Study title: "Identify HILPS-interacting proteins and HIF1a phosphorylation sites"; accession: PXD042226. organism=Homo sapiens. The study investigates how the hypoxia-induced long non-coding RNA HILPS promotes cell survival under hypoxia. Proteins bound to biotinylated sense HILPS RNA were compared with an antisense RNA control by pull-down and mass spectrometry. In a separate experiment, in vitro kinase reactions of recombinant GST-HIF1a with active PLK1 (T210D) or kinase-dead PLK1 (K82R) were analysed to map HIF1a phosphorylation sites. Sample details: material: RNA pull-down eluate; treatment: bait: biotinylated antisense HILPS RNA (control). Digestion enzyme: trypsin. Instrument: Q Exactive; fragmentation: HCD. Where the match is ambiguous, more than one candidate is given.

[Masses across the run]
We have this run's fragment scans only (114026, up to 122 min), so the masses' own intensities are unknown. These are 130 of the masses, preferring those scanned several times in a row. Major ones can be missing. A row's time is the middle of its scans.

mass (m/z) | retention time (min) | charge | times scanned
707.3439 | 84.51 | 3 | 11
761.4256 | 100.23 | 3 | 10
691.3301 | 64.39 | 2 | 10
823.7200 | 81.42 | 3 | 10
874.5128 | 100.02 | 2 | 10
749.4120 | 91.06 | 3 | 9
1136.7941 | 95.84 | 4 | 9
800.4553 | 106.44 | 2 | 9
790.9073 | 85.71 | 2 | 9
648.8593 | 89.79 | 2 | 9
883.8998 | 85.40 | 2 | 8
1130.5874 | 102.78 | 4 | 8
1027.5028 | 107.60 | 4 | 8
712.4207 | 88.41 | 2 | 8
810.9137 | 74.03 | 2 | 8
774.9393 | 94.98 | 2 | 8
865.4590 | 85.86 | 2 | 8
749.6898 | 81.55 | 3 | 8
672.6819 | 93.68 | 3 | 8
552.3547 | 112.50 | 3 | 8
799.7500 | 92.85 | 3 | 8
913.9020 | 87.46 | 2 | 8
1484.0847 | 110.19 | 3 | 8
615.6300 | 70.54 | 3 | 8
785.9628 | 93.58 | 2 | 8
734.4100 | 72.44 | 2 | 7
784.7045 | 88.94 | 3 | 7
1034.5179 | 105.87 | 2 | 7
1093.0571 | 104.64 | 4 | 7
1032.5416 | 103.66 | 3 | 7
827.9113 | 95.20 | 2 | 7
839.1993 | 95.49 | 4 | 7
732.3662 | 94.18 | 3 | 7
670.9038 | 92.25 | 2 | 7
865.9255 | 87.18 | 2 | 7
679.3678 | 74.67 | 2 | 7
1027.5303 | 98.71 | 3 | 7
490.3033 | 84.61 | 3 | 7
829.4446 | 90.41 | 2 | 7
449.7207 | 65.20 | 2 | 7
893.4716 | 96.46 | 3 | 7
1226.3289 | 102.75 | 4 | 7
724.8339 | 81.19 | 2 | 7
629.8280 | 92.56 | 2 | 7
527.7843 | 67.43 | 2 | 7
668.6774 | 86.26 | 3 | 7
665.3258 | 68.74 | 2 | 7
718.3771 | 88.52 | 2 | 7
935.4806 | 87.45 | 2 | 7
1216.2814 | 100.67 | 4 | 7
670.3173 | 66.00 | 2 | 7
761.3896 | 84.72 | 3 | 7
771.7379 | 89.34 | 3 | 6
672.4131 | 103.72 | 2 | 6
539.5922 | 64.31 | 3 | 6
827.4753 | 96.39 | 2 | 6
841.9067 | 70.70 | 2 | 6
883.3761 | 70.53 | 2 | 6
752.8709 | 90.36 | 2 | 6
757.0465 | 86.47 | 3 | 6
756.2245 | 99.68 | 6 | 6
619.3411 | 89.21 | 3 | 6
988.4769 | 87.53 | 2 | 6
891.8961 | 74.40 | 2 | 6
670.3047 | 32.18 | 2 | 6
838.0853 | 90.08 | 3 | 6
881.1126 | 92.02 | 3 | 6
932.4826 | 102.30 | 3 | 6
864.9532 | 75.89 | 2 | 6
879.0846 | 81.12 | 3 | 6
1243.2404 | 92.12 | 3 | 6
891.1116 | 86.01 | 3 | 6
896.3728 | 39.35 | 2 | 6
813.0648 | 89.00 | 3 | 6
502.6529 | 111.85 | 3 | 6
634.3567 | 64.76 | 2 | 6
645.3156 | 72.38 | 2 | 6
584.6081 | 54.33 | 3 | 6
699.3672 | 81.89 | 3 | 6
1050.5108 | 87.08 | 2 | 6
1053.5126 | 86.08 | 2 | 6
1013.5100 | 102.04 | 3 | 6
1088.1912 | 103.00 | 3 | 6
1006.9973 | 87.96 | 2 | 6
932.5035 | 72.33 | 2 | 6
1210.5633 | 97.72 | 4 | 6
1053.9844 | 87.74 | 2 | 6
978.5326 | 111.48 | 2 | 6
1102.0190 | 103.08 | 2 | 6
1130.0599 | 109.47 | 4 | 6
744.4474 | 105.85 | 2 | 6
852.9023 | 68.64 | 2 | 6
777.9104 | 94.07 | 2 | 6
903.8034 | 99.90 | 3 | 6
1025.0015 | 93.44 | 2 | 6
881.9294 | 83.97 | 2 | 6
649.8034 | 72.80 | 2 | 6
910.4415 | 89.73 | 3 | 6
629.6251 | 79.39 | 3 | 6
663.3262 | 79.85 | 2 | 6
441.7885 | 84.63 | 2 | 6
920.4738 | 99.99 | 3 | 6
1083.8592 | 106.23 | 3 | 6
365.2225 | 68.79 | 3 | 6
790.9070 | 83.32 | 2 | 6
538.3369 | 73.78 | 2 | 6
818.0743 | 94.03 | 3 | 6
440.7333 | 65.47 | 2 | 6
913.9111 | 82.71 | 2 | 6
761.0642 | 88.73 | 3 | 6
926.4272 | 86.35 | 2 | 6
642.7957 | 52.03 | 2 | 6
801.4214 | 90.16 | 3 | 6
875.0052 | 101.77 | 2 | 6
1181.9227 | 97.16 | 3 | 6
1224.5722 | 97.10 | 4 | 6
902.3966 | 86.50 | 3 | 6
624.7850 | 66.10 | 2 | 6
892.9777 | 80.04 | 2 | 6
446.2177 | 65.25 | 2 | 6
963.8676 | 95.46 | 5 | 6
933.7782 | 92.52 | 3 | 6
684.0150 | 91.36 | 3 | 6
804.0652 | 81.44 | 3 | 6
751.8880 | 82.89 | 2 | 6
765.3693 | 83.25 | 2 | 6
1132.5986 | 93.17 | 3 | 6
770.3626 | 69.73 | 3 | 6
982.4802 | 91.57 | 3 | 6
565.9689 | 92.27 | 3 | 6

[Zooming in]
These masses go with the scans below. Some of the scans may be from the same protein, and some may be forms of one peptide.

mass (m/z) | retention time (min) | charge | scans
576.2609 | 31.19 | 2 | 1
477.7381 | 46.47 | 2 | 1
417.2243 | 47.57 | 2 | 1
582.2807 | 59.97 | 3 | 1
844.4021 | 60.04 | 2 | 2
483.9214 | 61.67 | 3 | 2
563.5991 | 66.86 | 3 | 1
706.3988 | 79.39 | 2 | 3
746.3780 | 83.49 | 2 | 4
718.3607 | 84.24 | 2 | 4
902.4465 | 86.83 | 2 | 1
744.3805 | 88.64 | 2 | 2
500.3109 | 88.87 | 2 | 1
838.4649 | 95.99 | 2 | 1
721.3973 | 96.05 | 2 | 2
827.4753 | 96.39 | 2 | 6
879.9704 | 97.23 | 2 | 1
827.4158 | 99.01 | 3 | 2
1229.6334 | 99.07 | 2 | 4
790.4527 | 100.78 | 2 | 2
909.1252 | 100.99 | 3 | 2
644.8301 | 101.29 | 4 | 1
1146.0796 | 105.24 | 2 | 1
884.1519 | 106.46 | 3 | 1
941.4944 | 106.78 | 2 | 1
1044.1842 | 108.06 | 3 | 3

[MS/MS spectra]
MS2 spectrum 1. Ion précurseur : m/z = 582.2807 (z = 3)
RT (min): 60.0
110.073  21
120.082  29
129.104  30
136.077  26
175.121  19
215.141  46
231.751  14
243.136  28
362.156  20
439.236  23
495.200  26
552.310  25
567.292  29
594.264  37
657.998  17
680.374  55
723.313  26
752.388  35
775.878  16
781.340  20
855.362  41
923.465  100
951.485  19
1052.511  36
Match: (+57.02)-GHENVEAAQAEYIEK [less likely, 35%] or GHE(+57.02)NVEAAQAEYIEK [less likely, 20%] or GH(+57.02)ENVEAAQAEYIEK [less likely, 20%]
The peaks do not settle the modification site.
Fragment assignments for the leading candidate:
110.073  imm. H
129.104  y_1-H2O
136.077  imm. Y
362.156  b_6(2+)
495.200  b_4
552.310  y_4
567.292  y_10-H2O(2+)
594.264  b_5
723.313  b_6
752.388  y_6
951.485  y_8

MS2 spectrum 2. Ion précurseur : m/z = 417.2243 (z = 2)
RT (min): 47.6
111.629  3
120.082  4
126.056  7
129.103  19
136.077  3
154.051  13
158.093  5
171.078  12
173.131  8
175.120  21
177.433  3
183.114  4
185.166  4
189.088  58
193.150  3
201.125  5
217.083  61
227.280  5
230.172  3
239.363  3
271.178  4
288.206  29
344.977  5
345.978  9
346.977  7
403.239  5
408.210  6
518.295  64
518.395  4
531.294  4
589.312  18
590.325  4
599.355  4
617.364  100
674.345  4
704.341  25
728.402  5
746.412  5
Match: unknown

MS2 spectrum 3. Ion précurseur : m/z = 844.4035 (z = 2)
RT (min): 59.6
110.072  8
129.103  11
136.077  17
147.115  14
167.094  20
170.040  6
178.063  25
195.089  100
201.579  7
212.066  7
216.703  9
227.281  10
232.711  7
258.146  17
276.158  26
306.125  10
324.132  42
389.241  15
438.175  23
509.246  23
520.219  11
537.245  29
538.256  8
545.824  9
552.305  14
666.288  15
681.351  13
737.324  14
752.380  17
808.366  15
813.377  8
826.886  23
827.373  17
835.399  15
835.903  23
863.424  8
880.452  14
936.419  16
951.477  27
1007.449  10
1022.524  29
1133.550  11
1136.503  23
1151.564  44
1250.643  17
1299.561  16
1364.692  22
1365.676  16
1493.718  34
Match: GHENVEAAQAEYIEK [almost certain, 99%]
Fragment assignments:
110.072  imm. H
129.103  y_1-H2O
136.077  imm. Y
147.115  y_1
167.094  a_2
195.089  b_2
258.146  y_2-H2O
276.158  y_2
306.125  b_3-H2O
324.132  b_3
389.241  y_3
438.175  b_4
509.246  a_5
520.219  b_5-NH3
537.245  b_5
552.305  y_4
666.288  b_6
681.351  y_5
737.324  b_7
752.380  y_6
808.366  b_8
835.399  precursor-H2O(2+)
835.903  precursor-NH3(2+)
863.424  y_7-NH3
880.452  y_7
936.419  b_9
951.477  y_8
1007.449  b_10
1022.524  y_9
1133.550  y_10-H2O
1136.503  b_11
1151.564  y_10
1250.643  y_11
1299.561  b_12
1364.692  y_12
1493.718  y_13

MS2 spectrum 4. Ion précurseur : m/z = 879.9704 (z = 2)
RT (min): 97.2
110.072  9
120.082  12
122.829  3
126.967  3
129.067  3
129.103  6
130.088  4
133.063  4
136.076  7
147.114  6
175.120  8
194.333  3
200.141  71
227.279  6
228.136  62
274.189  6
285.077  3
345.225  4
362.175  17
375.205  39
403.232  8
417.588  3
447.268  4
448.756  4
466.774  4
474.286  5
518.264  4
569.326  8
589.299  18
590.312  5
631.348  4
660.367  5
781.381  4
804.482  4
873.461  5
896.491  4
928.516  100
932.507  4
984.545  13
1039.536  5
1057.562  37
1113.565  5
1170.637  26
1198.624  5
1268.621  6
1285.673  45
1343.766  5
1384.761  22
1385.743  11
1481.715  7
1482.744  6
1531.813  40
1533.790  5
Match: (+57.02)-AVFVDLEPTVIDEVR [highly likely, 85%]
Fragment assignments:
120.082  imm. F
129.067  b_1
175.120  y_1
200.141  a_2
228.136  b_2
274.189  y_2
362.175  int(FVD)
375.205  b_3
403.232  y_3
518.264  y_4
589.299  b_5
631.348  y_5
928.516  y_8
1039.536  y_9-H2O
1057.562  y_9
1170.637  y_10
1285.673  y_11
1531.813  y_13

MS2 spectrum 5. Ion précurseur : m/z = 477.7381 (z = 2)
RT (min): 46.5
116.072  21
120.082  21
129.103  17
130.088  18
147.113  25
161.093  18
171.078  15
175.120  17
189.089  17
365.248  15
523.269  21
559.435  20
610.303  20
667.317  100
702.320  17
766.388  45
Match: STVGSGFGSR [almost certain, 99%]
Fragment assignments:
120.082  imm. F
161.093  a_2
171.078  b_2-H2O
175.120  y_1
189.089  b_2
523.269  y_5
610.303  y_6
667.317  y_7
766.388  y_8

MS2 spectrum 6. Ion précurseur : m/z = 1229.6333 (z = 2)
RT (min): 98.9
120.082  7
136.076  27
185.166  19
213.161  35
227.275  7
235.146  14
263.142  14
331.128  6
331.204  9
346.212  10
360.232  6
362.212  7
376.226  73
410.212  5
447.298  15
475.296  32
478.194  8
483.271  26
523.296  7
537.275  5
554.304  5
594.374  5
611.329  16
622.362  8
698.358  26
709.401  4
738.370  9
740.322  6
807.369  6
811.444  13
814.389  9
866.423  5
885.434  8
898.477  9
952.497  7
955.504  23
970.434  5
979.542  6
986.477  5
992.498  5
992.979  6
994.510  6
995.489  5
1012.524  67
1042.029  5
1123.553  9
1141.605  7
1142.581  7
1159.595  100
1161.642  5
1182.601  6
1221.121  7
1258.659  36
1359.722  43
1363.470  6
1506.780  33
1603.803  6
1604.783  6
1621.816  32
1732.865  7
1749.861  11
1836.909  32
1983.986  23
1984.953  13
Match: LVYVFSQDFTVFGGSLSGAHAQK [almost certain, 99%]
Fragment assignments:
120.082  imm. F
136.076  imm. Y
185.166  a_2
213.161  b_2
235.146  int(VY-CO)
263.142  int(VY)
331.128  int(SQD)
346.212  y_3
362.212  int(VYV)
376.226  b_3
410.212  int(YVF)
447.298  a_4
475.296  b_4
478.194  int(FSQD)
483.271  y_4
537.275  y_5-NH3
554.304  y_5
611.329  y_6
622.362  b_5
698.358  y_7
709.401  b_6
811.444  y_8
866.423  y_17-H2O(2+)
898.477  y_9
952.497  b_8
955.504  y_10
992.498  y_19(2+)
994.510  y_11-H2O
995.489  y_11-NH3
1012.524  y_11
1042.029  y_20(2+)
1123.553  y_21(2+)
1141.605  y_12-H2O
1142.581  y_12-NH3
1159.595  y_12
1182.601  b_10-H2O
1221.121  precursor-NH3(2+)
1258.659  y_13
1359.722  y_14
1506.780  y_15
1603.803  y_16-H2O
1604.783  y_16-NH3
1621.816  y_16
1732.865  y_17-NH3
1749.861  y_17
1836.909  y_18
1983.986  y_19

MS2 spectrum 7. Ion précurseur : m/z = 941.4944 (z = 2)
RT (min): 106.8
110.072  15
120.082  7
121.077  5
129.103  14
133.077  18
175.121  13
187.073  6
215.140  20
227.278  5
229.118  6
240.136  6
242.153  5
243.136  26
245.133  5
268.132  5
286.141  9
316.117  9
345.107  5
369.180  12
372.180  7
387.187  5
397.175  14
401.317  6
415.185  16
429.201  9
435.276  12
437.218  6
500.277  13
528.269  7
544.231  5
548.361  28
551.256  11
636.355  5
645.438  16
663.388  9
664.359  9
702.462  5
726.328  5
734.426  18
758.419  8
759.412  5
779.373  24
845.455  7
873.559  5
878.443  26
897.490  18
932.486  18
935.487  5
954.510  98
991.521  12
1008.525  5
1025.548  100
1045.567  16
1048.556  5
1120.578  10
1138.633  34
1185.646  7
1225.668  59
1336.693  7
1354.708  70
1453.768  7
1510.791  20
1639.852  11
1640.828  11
Match: IQ(+0.98)EGVESLAGYADIFLR [almost certain, 98%]
Fragment assignments:
120.082  imm. F
175.121  y_1
187.073  int(EG)
215.140  a_2
229.118  int(VE)
242.153  int(LAG)
243.136  b_2
268.132  int(EGV-H2O)
286.141  int(EGV)
316.117  int(Q(+0.98)EG)
372.180  b_3
415.185  int(Q(+0.98)EGV)
429.201  b_4
435.276  y_3
500.277  a_5
528.269  b_5
548.361  y_4
663.388  y_5
726.328  b_7-H2O
734.426  y_6
897.490  y_7
932.486  precursor-H2O(2+)
954.510  y_8
1008.525  y_9-NH3
1025.548  y_9
1138.633  y_10
1225.668  y_11
1336.693  y_12-H2O
1354.708  y_12
1453.768  y_13
1510.791  y_14
1639.852  y_15

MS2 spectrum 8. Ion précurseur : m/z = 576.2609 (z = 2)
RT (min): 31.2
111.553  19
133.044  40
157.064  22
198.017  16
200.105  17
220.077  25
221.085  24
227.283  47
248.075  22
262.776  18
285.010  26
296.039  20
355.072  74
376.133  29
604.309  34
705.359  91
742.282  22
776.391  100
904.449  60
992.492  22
Match: C(+57.02)SQATSVNER [highly likely, 90%]
Fragment assignments:
133.044  a_1
200.105  int(QA)
220.077  a_2
248.075  b_2
376.133  b_3
604.309  y_5
705.359  y_6
776.391  y_7
904.449  y_8

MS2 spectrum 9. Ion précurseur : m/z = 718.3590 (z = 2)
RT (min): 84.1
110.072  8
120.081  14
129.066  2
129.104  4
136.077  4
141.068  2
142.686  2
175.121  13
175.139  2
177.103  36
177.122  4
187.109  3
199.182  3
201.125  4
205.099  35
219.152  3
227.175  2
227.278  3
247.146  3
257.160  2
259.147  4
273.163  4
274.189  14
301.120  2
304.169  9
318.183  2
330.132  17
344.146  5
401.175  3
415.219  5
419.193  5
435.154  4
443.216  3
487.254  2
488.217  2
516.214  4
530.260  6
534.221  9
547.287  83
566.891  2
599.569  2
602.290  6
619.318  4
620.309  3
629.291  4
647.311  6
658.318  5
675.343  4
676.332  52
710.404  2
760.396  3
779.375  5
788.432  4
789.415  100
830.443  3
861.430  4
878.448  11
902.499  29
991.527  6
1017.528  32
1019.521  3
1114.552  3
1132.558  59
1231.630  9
Match: GFVDDIIQ(+0.98)PSSTR [almost certain, 99%]
Fragment assignments:
120.081  imm. F
175.121  y_1
177.103  a_2
205.099  b_2
219.152  int(FV-CO)
247.146  int(FV)
259.147  y_2-NH3
304.169  b_3
330.132  int(VDD)
344.146  int(DDI)
419.193  b_4
443.216  int(VDDI)
516.214  b_5-H2O
530.260  y_5-NH3
534.221  b_5
547.287  y_5
619.318  a_6
629.291  b_6-H2O
647.311  b_6
658.318  y_6-H2O
676.332  y_6
760.396  b_7
789.415  y_7
902.499  y_8
1017.528  y_9
1114.552  y_10-H2O
1132.558  y_10
1231.630  y_11

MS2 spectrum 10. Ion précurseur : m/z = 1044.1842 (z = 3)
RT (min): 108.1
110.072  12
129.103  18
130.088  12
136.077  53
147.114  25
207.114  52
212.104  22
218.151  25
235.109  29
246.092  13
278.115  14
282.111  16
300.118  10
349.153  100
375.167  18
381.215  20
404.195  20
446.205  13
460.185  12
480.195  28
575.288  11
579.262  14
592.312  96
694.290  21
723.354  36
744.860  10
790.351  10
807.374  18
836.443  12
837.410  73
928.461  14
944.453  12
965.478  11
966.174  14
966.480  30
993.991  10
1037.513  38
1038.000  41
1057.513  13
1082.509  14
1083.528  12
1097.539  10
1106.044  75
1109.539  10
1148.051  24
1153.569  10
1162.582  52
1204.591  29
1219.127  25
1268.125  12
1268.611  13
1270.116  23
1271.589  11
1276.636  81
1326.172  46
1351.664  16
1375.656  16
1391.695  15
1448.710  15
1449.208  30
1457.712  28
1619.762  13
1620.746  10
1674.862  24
Match: AYNMVDIIHSVVDEREFFEIMPNYAK [highly likely, 90%]
Fragment assignments:
110.072  imm. H
129.103  y_1-H2O
130.088  y_1-NH3
136.077  imm. Y
147.114  y_1
207.114  a_2
212.104  int(PN)
218.151  y_2
235.109  b_2
246.092  int(NM)
278.115  int(YN)
349.153  b_3
375.167  int(PNY)
381.215  y_3
446.205  int(PNYA)
460.185  int(NMVD)
480.195  b_4
575.288  y_5-NH3
579.262  b_5
592.312  y_5
694.290  b_6
723.354  y_6
790.351  b_7-NH3
807.374  b_7
836.443  y_7
837.410  y_13(2+)
944.453  y_15(2+)
965.478  y_8
993.991  y_16(2+)
1037.513  y_17(2+)
1057.513  b_9
1083.528  b_18(2+)
1106.044  y_18(2+)
1148.051  b_19(2+)
1153.569  y_19-H2O(2+)
1162.582  y_19(2+)
1204.591  b_20(2+)
1219.127  y_20(2+)
1268.125  y_21-NH3(2+)
1270.116  b_21(2+)
1276.636  y_21(2+)
1326.172  y_22(2+)
1375.656  b_23(2+)
1391.695  y_23(2+)
1448.710  y_24(2+)
1449.208  y_24(2+) iso1
1457.712  b_13

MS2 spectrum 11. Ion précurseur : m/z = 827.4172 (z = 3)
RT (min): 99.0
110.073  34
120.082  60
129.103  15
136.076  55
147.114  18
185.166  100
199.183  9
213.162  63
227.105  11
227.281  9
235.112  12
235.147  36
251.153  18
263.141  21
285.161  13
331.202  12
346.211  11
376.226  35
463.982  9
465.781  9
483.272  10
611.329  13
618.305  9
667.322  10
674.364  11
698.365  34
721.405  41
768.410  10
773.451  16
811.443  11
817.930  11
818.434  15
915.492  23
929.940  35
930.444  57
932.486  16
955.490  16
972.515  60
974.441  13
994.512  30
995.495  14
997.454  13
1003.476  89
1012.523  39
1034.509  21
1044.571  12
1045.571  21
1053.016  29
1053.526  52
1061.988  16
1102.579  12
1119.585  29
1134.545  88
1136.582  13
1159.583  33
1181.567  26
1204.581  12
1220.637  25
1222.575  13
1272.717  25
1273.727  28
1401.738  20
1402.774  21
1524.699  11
Compared with scan 6, the neutral mass is about 21.98 Da heavier. Shared peaks include that scan's y_3, y_4, y_6, y_7, y_8, y_10, y_11 and y_12. Shifted by that mass, divided by the ion's charge: scan 6's y_19(2+) to 1003.476, y_20(2+) to 1053.016, y_21(2+) to 1134.545.
Match: LVYVFSQDFTVFGGSLSGAHAQK with a sodium ion in place of a proton (+21.982 Da); the site is not settled [highly likely, 90%]
Fragment assignments:
110.073  imm. H
120.082  imm. F
129.103  y_1-H2O
136.076  imm. Y
147.114  y_1
185.166  a_2
213.162  b_2
235.147  int(VY-CO)
263.141  int(VY)
346.211  y_3
376.226  b_3
483.272  y_4
611.329  y_6
698.365  y_7
811.443  y_8
929.940  y_18(2+)
930.444  y_18(2+) iso1
955.490  y_10
994.512  y_11-H2O
995.495  y_11-NH3
1003.476  y_19(2+)
1012.523  y_11
1053.016  y_20(2+)
1053.526  y_20(2+) iso1
1134.545  y_21(2+)
1159.583  y_12
1204.581  b_10-H2O
1222.575  b_10

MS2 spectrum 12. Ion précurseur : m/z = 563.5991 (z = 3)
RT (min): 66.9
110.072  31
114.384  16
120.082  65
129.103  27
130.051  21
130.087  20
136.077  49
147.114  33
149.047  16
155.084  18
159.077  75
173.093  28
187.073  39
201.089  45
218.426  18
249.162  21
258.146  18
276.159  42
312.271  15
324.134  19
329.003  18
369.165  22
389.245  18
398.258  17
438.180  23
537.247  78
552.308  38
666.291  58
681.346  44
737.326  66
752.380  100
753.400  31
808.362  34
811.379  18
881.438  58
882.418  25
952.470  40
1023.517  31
Against scan 3, the neutral mass is about 0.98 Da heavier. The peaks in common include scan 3's b_7, b_8, y_1, y_2, y_3, y_4, y_5 and y_6. Shifted by that mass: that scan's y_7 to 881.438, y_8 to 952.470, y_9 to 1023.517.
Match: GHENVEAAQ(+0.98)AEYIEK [almost certain, 99%]
Fragment assignments:
110.072  imm. H
129.103  y_1-H2O
130.087  y_1-NH3
136.077  imm. Y
147.114  y_1
173.093  int(EA-CO)
201.089  int(EA)
258.146  y_2-H2O
276.159  y_2
324.134  b_3
369.165  b_7(2+)
389.245  y_3
438.180  b_4
537.247  b_5
552.308  y_4
666.291  b_6
681.346  y_5
737.326  b_7
752.380  y_6
808.362  b_8
881.438  y_7
952.470  y_8
1023.517  y_9

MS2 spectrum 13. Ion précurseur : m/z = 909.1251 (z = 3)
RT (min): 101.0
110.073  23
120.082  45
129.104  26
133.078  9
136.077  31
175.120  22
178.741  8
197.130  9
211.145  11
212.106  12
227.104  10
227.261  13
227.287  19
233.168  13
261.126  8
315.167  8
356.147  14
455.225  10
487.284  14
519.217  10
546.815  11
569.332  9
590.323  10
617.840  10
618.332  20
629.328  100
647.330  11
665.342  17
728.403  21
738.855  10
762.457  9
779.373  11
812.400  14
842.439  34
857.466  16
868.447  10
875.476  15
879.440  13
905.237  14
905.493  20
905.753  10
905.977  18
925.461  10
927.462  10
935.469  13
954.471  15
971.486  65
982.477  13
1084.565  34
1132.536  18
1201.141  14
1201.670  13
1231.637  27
Match: EKPYFPIPEEYTFIQ(+0.98)NVPLEDR [highly likely, 85%]
Fragment assignments:
120.082  imm. F
136.077  imm. Y
175.120  y_1
197.130  int(VP)
211.145  int(PI)
227.104  int(PE)
261.126  int(PY)
315.167  y_5(2+)
356.147  int(PEE)
618.332  int(PYFPI)
629.328  y_5
647.330  b_5-H2O
665.342  b_5
728.403  y_6
738.855  b_12-H2O(2+)
812.400  b_13-H2O(2+)
842.439  y_7
857.466  b_7-H2O
875.476  b_7
954.471  y_8-NH3
971.486  y_8
982.477  y_16(2+)
1084.565  y_9
1231.637  y_10

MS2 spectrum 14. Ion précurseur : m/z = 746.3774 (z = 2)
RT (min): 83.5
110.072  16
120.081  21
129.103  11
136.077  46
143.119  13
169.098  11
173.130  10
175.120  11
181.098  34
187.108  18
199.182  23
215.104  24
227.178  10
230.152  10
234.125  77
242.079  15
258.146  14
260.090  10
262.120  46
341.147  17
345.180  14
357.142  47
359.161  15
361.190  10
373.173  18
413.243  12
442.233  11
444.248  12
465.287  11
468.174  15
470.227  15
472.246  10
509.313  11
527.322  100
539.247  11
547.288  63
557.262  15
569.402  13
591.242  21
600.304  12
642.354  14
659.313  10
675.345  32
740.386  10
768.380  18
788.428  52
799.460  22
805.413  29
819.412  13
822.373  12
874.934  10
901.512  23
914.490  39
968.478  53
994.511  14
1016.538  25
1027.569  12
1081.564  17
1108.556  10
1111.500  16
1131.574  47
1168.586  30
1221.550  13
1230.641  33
Match: (+57.02)-GFVDDIIQPSSTR [more likely than not, 70%]
Fragment assignments:
120.081  imm. F
175.120  y_1
234.125  a_2
262.120  b_2
361.190  b_3
373.173  int(PSST)
547.288  y_5
591.242  b_5
675.345  y_6
788.428  y_7
901.512  y_8
1016.538  y_9
1131.574  y_10
1230.641  y_11

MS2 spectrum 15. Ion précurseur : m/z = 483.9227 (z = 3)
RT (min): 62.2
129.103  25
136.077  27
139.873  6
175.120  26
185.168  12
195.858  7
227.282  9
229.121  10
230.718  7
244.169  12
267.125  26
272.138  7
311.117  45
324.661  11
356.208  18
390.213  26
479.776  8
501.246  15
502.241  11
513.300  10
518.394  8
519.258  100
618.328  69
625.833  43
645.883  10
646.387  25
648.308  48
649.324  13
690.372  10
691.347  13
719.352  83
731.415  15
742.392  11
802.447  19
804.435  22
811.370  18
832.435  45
Match: RAQYEALVETNR [almost certain, 99%]
Fragment assignments:
136.077  imm. Y
175.120  y_1
229.121  int(VE)
272.138  y_2-NH3
324.661  b_5(2+)
356.208  b_3
390.213  y_3
501.246  y_4-H2O
502.241  b_4-NH3
519.258  y_4
618.328  y_5
648.308  b_5
719.352  b_6
731.415  y_6
802.447  y_7
832.435  b_7

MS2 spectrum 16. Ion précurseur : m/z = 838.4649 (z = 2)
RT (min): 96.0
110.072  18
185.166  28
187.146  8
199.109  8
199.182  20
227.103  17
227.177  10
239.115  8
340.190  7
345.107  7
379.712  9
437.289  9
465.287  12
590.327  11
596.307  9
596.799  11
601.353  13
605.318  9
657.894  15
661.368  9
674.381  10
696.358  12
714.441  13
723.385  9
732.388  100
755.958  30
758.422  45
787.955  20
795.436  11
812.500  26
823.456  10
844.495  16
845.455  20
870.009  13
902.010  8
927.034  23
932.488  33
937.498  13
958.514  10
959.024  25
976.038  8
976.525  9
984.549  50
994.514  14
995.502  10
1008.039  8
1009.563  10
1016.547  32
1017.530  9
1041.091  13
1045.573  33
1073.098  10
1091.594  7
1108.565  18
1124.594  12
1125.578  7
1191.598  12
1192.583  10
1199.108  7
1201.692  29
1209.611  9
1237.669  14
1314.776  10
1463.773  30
Match: LVPELDTIVPLESTK with a sodium ion in place of a proton (+21.982 Da); the site is not settled [about even, 40%]
Fragment assignments:
185.166  a_2
340.190  int(PEL)
696.358  y_6
723.385  y_13-H2O(2+)
732.388  y_13(2+)
795.436  y_7
1009.563  y_9
1124.594  y_10
1237.669  y_11
1463.773  y_13

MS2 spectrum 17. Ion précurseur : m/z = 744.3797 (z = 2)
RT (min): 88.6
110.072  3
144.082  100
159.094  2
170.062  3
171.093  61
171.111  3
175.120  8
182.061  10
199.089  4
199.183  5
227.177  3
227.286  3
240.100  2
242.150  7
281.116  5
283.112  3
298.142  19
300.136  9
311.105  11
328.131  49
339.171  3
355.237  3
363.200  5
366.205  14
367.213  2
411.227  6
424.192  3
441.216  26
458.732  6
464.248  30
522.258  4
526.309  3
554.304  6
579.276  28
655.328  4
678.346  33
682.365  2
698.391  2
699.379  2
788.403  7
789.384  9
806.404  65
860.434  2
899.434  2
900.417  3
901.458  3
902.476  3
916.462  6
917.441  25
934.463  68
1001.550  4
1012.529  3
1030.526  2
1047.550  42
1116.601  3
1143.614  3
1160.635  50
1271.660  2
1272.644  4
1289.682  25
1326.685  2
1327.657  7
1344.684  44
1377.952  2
Match: GKNYPIM(+15.99)NLHER [less likely, 35%]
Fragment assignments:
110.072  imm. H
175.120  y_1
424.192  y_3-NH3
441.216  y_3
458.732  b_8-H2O(2+)
554.304  y_4
917.441  b_8-NH3
934.463  b_8
1030.526  b_9-NH3
1047.550  b_9

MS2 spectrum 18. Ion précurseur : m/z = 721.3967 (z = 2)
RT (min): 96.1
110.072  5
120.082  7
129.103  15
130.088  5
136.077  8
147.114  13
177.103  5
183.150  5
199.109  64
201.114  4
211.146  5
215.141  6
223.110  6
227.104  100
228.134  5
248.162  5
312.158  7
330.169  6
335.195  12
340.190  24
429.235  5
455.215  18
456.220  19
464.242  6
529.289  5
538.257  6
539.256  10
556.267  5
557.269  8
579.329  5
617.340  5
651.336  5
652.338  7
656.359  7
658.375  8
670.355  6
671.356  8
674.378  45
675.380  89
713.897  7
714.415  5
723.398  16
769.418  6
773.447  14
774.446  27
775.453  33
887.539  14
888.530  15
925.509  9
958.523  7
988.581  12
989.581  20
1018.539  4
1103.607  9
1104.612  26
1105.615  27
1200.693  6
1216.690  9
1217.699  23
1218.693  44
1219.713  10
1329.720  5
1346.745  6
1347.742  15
Match: PELDTIVPLESTK [almost certain, 99%]
Fragment assignments:
129.103  y_1-H2O
130.088  y_1-NH3
147.114  y_1
199.109  a_2
227.104  b_2
248.162  y_2
312.158  int(LDT-H2O)
330.169  int(LDT)
335.195  y_3
340.190  b_3
429.235  int(DTIV)
455.215  b_4
464.242  y_4
538.257  b_5-H2O
556.267  b_5
651.336  b_6-H2O
674.378  y_6
773.447  y_7

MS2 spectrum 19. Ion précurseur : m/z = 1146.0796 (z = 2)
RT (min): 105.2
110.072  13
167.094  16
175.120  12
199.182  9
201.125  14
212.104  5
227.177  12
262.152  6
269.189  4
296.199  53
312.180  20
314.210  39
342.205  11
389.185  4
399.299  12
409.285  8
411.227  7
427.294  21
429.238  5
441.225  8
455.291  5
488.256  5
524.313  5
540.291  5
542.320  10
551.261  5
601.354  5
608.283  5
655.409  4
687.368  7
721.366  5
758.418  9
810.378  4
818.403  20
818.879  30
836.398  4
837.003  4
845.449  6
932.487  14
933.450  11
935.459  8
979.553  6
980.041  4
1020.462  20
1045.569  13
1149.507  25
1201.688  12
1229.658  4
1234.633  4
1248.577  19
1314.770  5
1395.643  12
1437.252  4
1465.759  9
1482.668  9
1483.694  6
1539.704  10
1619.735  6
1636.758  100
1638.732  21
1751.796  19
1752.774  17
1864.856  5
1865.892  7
Match: ISLLLDPGSFVESDMFVEHR [almost certain, 99%]
Fragment assignments:
110.072  imm. H
175.120  y_1
199.182  int(LL-CO)
201.125  b_2
227.177  int(LL)
296.199  b_3-H2O
312.180  y_2
314.210  b_3
342.205  int(LLD)
389.185  int(PGSF)
399.299  a_4
409.285  b_4-H2O
427.294  b_4
441.225  y_3
455.291  int(LLLD)
488.256  int(PGSFV)
540.291  y_4
655.409  b_6
687.368  y_5
818.403  y_6
818.879  y_14(2+)
1020.462  y_8
1149.507  y_9
1248.577  y_10
1395.643  y_11
1482.668  y_12
1539.704  y_13
1619.735  y_14-NH3
1636.758  y_14
1751.796  y_15
1864.856  y_16

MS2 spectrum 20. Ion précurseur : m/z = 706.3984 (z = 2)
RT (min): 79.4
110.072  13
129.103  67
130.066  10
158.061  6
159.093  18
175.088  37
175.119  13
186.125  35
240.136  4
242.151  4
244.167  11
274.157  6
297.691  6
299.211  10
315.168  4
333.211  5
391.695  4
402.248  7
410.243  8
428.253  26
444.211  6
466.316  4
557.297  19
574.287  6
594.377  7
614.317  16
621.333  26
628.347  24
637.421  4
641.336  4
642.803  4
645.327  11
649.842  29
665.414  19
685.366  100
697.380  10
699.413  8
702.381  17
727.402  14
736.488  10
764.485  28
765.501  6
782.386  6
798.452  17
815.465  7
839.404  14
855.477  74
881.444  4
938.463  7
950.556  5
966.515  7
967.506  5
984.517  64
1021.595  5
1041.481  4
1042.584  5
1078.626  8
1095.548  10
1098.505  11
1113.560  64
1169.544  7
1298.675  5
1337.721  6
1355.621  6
Match: no confident match

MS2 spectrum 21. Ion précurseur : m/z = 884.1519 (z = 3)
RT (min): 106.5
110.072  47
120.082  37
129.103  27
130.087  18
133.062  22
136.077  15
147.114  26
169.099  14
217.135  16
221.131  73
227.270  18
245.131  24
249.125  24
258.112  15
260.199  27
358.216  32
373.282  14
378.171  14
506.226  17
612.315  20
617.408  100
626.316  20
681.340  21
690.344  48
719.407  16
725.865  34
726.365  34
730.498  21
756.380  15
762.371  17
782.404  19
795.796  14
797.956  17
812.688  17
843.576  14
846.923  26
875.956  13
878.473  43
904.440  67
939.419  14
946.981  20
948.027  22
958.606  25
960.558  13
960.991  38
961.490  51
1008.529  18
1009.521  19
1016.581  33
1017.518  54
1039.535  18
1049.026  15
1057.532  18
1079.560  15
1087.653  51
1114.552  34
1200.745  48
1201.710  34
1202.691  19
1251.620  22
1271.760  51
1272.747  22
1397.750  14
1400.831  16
Match: TFEQLHSTIGHQALEDILPFLLK [almost certain, 99%]
Fragment assignments:
110.072  imm. H
120.082  imm. F
129.103  y_1-H2O
130.087  y_1-NH3
147.114  y_1
217.135  int(PF-CO)
221.131  a_2
245.131  int(PF)
249.125  b_2
258.112  int(EQ)
260.199  y_2
358.216  int(LPF)
373.282  y_3
378.171  b_3
506.226  b_4
617.408  y_5
626.316  b_11(2+)
681.340  b_12-H2O(2+)
690.344  b_12(2+)
725.865  b_13(2+)
726.365  b_13(2+) iso1
730.498  y_6
756.380  b_6
782.404  b_14(2+)
843.576  y_7
846.923  b_15(2+)
878.473  precursor-NH3(3+)
904.440  b_16(2+)
948.027  y_17(2+)
958.606  y_8
960.991  b_17(2+)
961.490  b_17(2+) iso1
1008.529  b_18-H2O(2+)
1016.581  y_18(2+)
1017.518  b_18(2+)
1039.535  b_9-H2O
1057.532  b_9
1087.653  y_9
1114.552  b_10
1200.745  y_10
1251.620  b_11
1271.760  y_11

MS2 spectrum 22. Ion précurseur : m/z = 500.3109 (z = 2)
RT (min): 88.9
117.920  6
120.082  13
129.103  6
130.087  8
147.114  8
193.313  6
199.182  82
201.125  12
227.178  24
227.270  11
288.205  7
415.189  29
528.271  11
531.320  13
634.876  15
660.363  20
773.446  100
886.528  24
Match: IIIAEVVN(+0.98)K [highly likely, 95%]
Fragment assignments:
129.103  y_1-H2O
130.087  y_1-NH3
147.114  y_1
199.182  a_2
227.178  b_2
660.363  y_6
773.446  y_7
886.528  y_8

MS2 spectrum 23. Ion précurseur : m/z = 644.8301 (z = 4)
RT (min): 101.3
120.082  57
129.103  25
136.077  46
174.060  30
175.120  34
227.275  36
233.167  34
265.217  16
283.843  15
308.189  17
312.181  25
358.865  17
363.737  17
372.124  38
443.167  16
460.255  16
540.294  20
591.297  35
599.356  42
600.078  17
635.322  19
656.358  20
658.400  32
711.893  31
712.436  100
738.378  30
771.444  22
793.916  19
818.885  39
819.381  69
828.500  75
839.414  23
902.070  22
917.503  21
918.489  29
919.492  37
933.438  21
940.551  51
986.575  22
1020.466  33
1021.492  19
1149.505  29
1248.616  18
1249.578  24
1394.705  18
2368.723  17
Against scan 19, this peptide measures about 285.15 Da heavier. The peaks in common include that scan's y_1, y_2, y_4, y_8, y_9 and y_14(2+). Shifted by that mass: that scan's b_3 to 599.356 (b_5 here), b_4 to 712.436 (b_6 here), b_6 to 940.551 (b_8 here).
Match: ERISLLLDPGSFVESDMFVEHR [highly likely, 90%]
Fragment assignments:
120.082  imm. F
175.120  y_1
312.181  y_2
540.294  y_4
599.356  b_5
656.358  b_12-NH3(2+)
712.436  b_6
818.885  y_14(2+)
819.381  y_14(2+) iso1
933.438  y_7
940.551  b_8
1020.466  y_8
1149.505  y_9

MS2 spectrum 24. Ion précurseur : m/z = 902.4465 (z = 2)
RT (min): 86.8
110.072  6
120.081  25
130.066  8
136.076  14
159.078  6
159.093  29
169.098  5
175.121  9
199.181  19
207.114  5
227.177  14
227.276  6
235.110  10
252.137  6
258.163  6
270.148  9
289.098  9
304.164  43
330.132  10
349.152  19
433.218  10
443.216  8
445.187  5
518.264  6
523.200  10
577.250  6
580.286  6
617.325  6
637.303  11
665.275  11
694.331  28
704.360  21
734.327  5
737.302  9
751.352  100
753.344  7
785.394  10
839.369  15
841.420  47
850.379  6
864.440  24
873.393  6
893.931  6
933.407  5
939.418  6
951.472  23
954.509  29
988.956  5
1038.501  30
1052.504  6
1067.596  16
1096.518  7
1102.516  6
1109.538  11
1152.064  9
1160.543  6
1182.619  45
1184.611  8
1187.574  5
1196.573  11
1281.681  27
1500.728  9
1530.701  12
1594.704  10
Match: unidentified

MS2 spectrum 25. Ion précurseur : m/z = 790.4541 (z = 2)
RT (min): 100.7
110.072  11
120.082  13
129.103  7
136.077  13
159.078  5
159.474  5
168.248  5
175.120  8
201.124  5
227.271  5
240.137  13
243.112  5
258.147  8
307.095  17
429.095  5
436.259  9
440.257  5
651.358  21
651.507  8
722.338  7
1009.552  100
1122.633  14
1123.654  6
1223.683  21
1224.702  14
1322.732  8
Match: ASVVTLPVYLNFTR [highly likely, 90%]
Fragment assignments:
120.082  imm. F
136.077  imm. Y
159.078  b_2
175.120  y_1
201.124  int(VT)
240.137  b_3-H2O
258.147  b_3
440.257  b_5-H2O
1009.552  y_8
1122.633  y_9
1223.683  y_10

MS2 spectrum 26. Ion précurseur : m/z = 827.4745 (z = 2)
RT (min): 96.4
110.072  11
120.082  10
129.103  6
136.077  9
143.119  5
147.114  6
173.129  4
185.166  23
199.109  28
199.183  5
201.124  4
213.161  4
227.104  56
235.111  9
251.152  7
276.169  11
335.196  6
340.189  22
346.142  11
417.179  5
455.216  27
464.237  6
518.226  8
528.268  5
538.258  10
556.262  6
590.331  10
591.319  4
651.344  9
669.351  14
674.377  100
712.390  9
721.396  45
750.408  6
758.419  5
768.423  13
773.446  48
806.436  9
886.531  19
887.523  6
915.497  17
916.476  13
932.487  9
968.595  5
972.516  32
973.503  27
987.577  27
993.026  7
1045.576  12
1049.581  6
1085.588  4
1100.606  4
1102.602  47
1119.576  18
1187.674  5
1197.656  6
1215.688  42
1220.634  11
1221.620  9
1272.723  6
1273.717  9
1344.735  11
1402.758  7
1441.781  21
Compared with scan 18, this peptide measures about 212.16 Da heavier. Shared peaks include scan 18's y_1, y_3, y_4, y_6 and y_7. Moved by the same mass: scan 18's b_5 to 768.423 (b_7 here).
Match: LVPELDTIVPLESTK [almost certain, 99%]
Fragment assignments:
129.103  y_1-H2O
147.114  y_1
185.166  a_2
199.109  int(PE-CO)
213.161  b_2
227.104  int(PE)
335.196  y_3
340.189  int(PEL)
455.216  int(PELD)
464.237  y_4
528.268  int(PLEST)
556.262  int(PELDT)
669.351  int(PELDTI)
674.377  y_6
712.390  y_13-H2O(2+)
721.396  y_13(2+)
750.408  b_7-H2O
768.423  b_7
773.446  y_7
886.531  y_8
987.577  y_9
1085.588  y_10-NH3
1102.602  y_10
1215.688  y_11
1344.735  y_12
1441.781  y_13

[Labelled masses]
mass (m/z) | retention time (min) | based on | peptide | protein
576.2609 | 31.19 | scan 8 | C(+57.02)SQATSVNER | PCCB
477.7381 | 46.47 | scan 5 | STVGSGFGSR | -
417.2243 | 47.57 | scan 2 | unknown | -
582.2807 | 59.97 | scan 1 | (+57.02)-GHENVEAAQAEYIEK (only a guess) | PCCB, if the peptide is right
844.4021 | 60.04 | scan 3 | GHENVEAAQAEYIEK | PCCB
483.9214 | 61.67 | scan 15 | RAQYEALVETNR | -
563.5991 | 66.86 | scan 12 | GHENVEAAQ(+0.98)AEYIEK | PCCB
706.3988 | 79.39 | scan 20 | unknown | -
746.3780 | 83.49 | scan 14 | (+57.02)-GFVDDIIQPSSTR (uncertain) | PCCB, if the peptide is right
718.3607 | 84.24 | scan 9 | GFVDDIIQ(+0.98)PSSTR | PCCB
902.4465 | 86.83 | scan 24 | unknown | -
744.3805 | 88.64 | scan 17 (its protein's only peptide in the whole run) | GKNYPIM(+15.99)NLHER (only a guess) | PCYT2, if the peptide is right (rests on one peptide)
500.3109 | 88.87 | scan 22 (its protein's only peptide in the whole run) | IIIAEVVN(+0.98)K | MYO1B (rests on one peptide)
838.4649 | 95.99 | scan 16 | LVPELDTIVPLESTK + a sodium ion in place of a proton (+21.982 Da) (site open) (only a guess) | PCCB, if the peptide is right
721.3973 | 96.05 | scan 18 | PELDTIVPLESTK | PCCB
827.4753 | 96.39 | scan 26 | LVPELDTIVPLESTK | PCCB
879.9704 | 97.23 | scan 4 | (+57.02)-AVFVDLEPTVIDEVR | TUBA1A (or a close relative)
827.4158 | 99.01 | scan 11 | LVYVFSQDFTVFGGSLSGAHAQK, carrying a sodium ion in place of a proton (+21.982 Da) at an undetermined site | PCCB
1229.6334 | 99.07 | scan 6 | LVYVFSQDFTVFGGSLSGAHAQK | PCCB
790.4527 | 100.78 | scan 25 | ASVVTLPVYLNFTR | DYNC1H1
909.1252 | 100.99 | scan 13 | EKPYFPIPEEYTFIQ(+0.98)NVPLEDR | HNRNPU
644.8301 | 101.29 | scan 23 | ERISLLLDPGSFVESDMFVEHR | PCCB
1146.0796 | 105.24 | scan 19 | ISLLLDPGSFVESDMFVEHR | PCCB
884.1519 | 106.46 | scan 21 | TFEQLHSTIGHQALEDILPFLLK | GCN1
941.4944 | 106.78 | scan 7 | IQ(+0.98)EGVESLAGYADIFLR | PCCB
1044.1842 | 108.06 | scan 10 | AYNMVDIIHSVVDEREFFEIMPNYAK | PCCB

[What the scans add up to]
- Scans 3, 6, 7, 8, 9, 10, 11, 12, 18, 19, 23 and 26: 10 peptides of Propionyl-CoA carboxylase beta chain, mitochondrial (PCCB, P05166). These scans cover residues 29-38, 68-89, 118-140, 166-182, 298-338, 475-489 and 500-512 of its 539 residues. Scans 1, 14 and 16 may belong here too.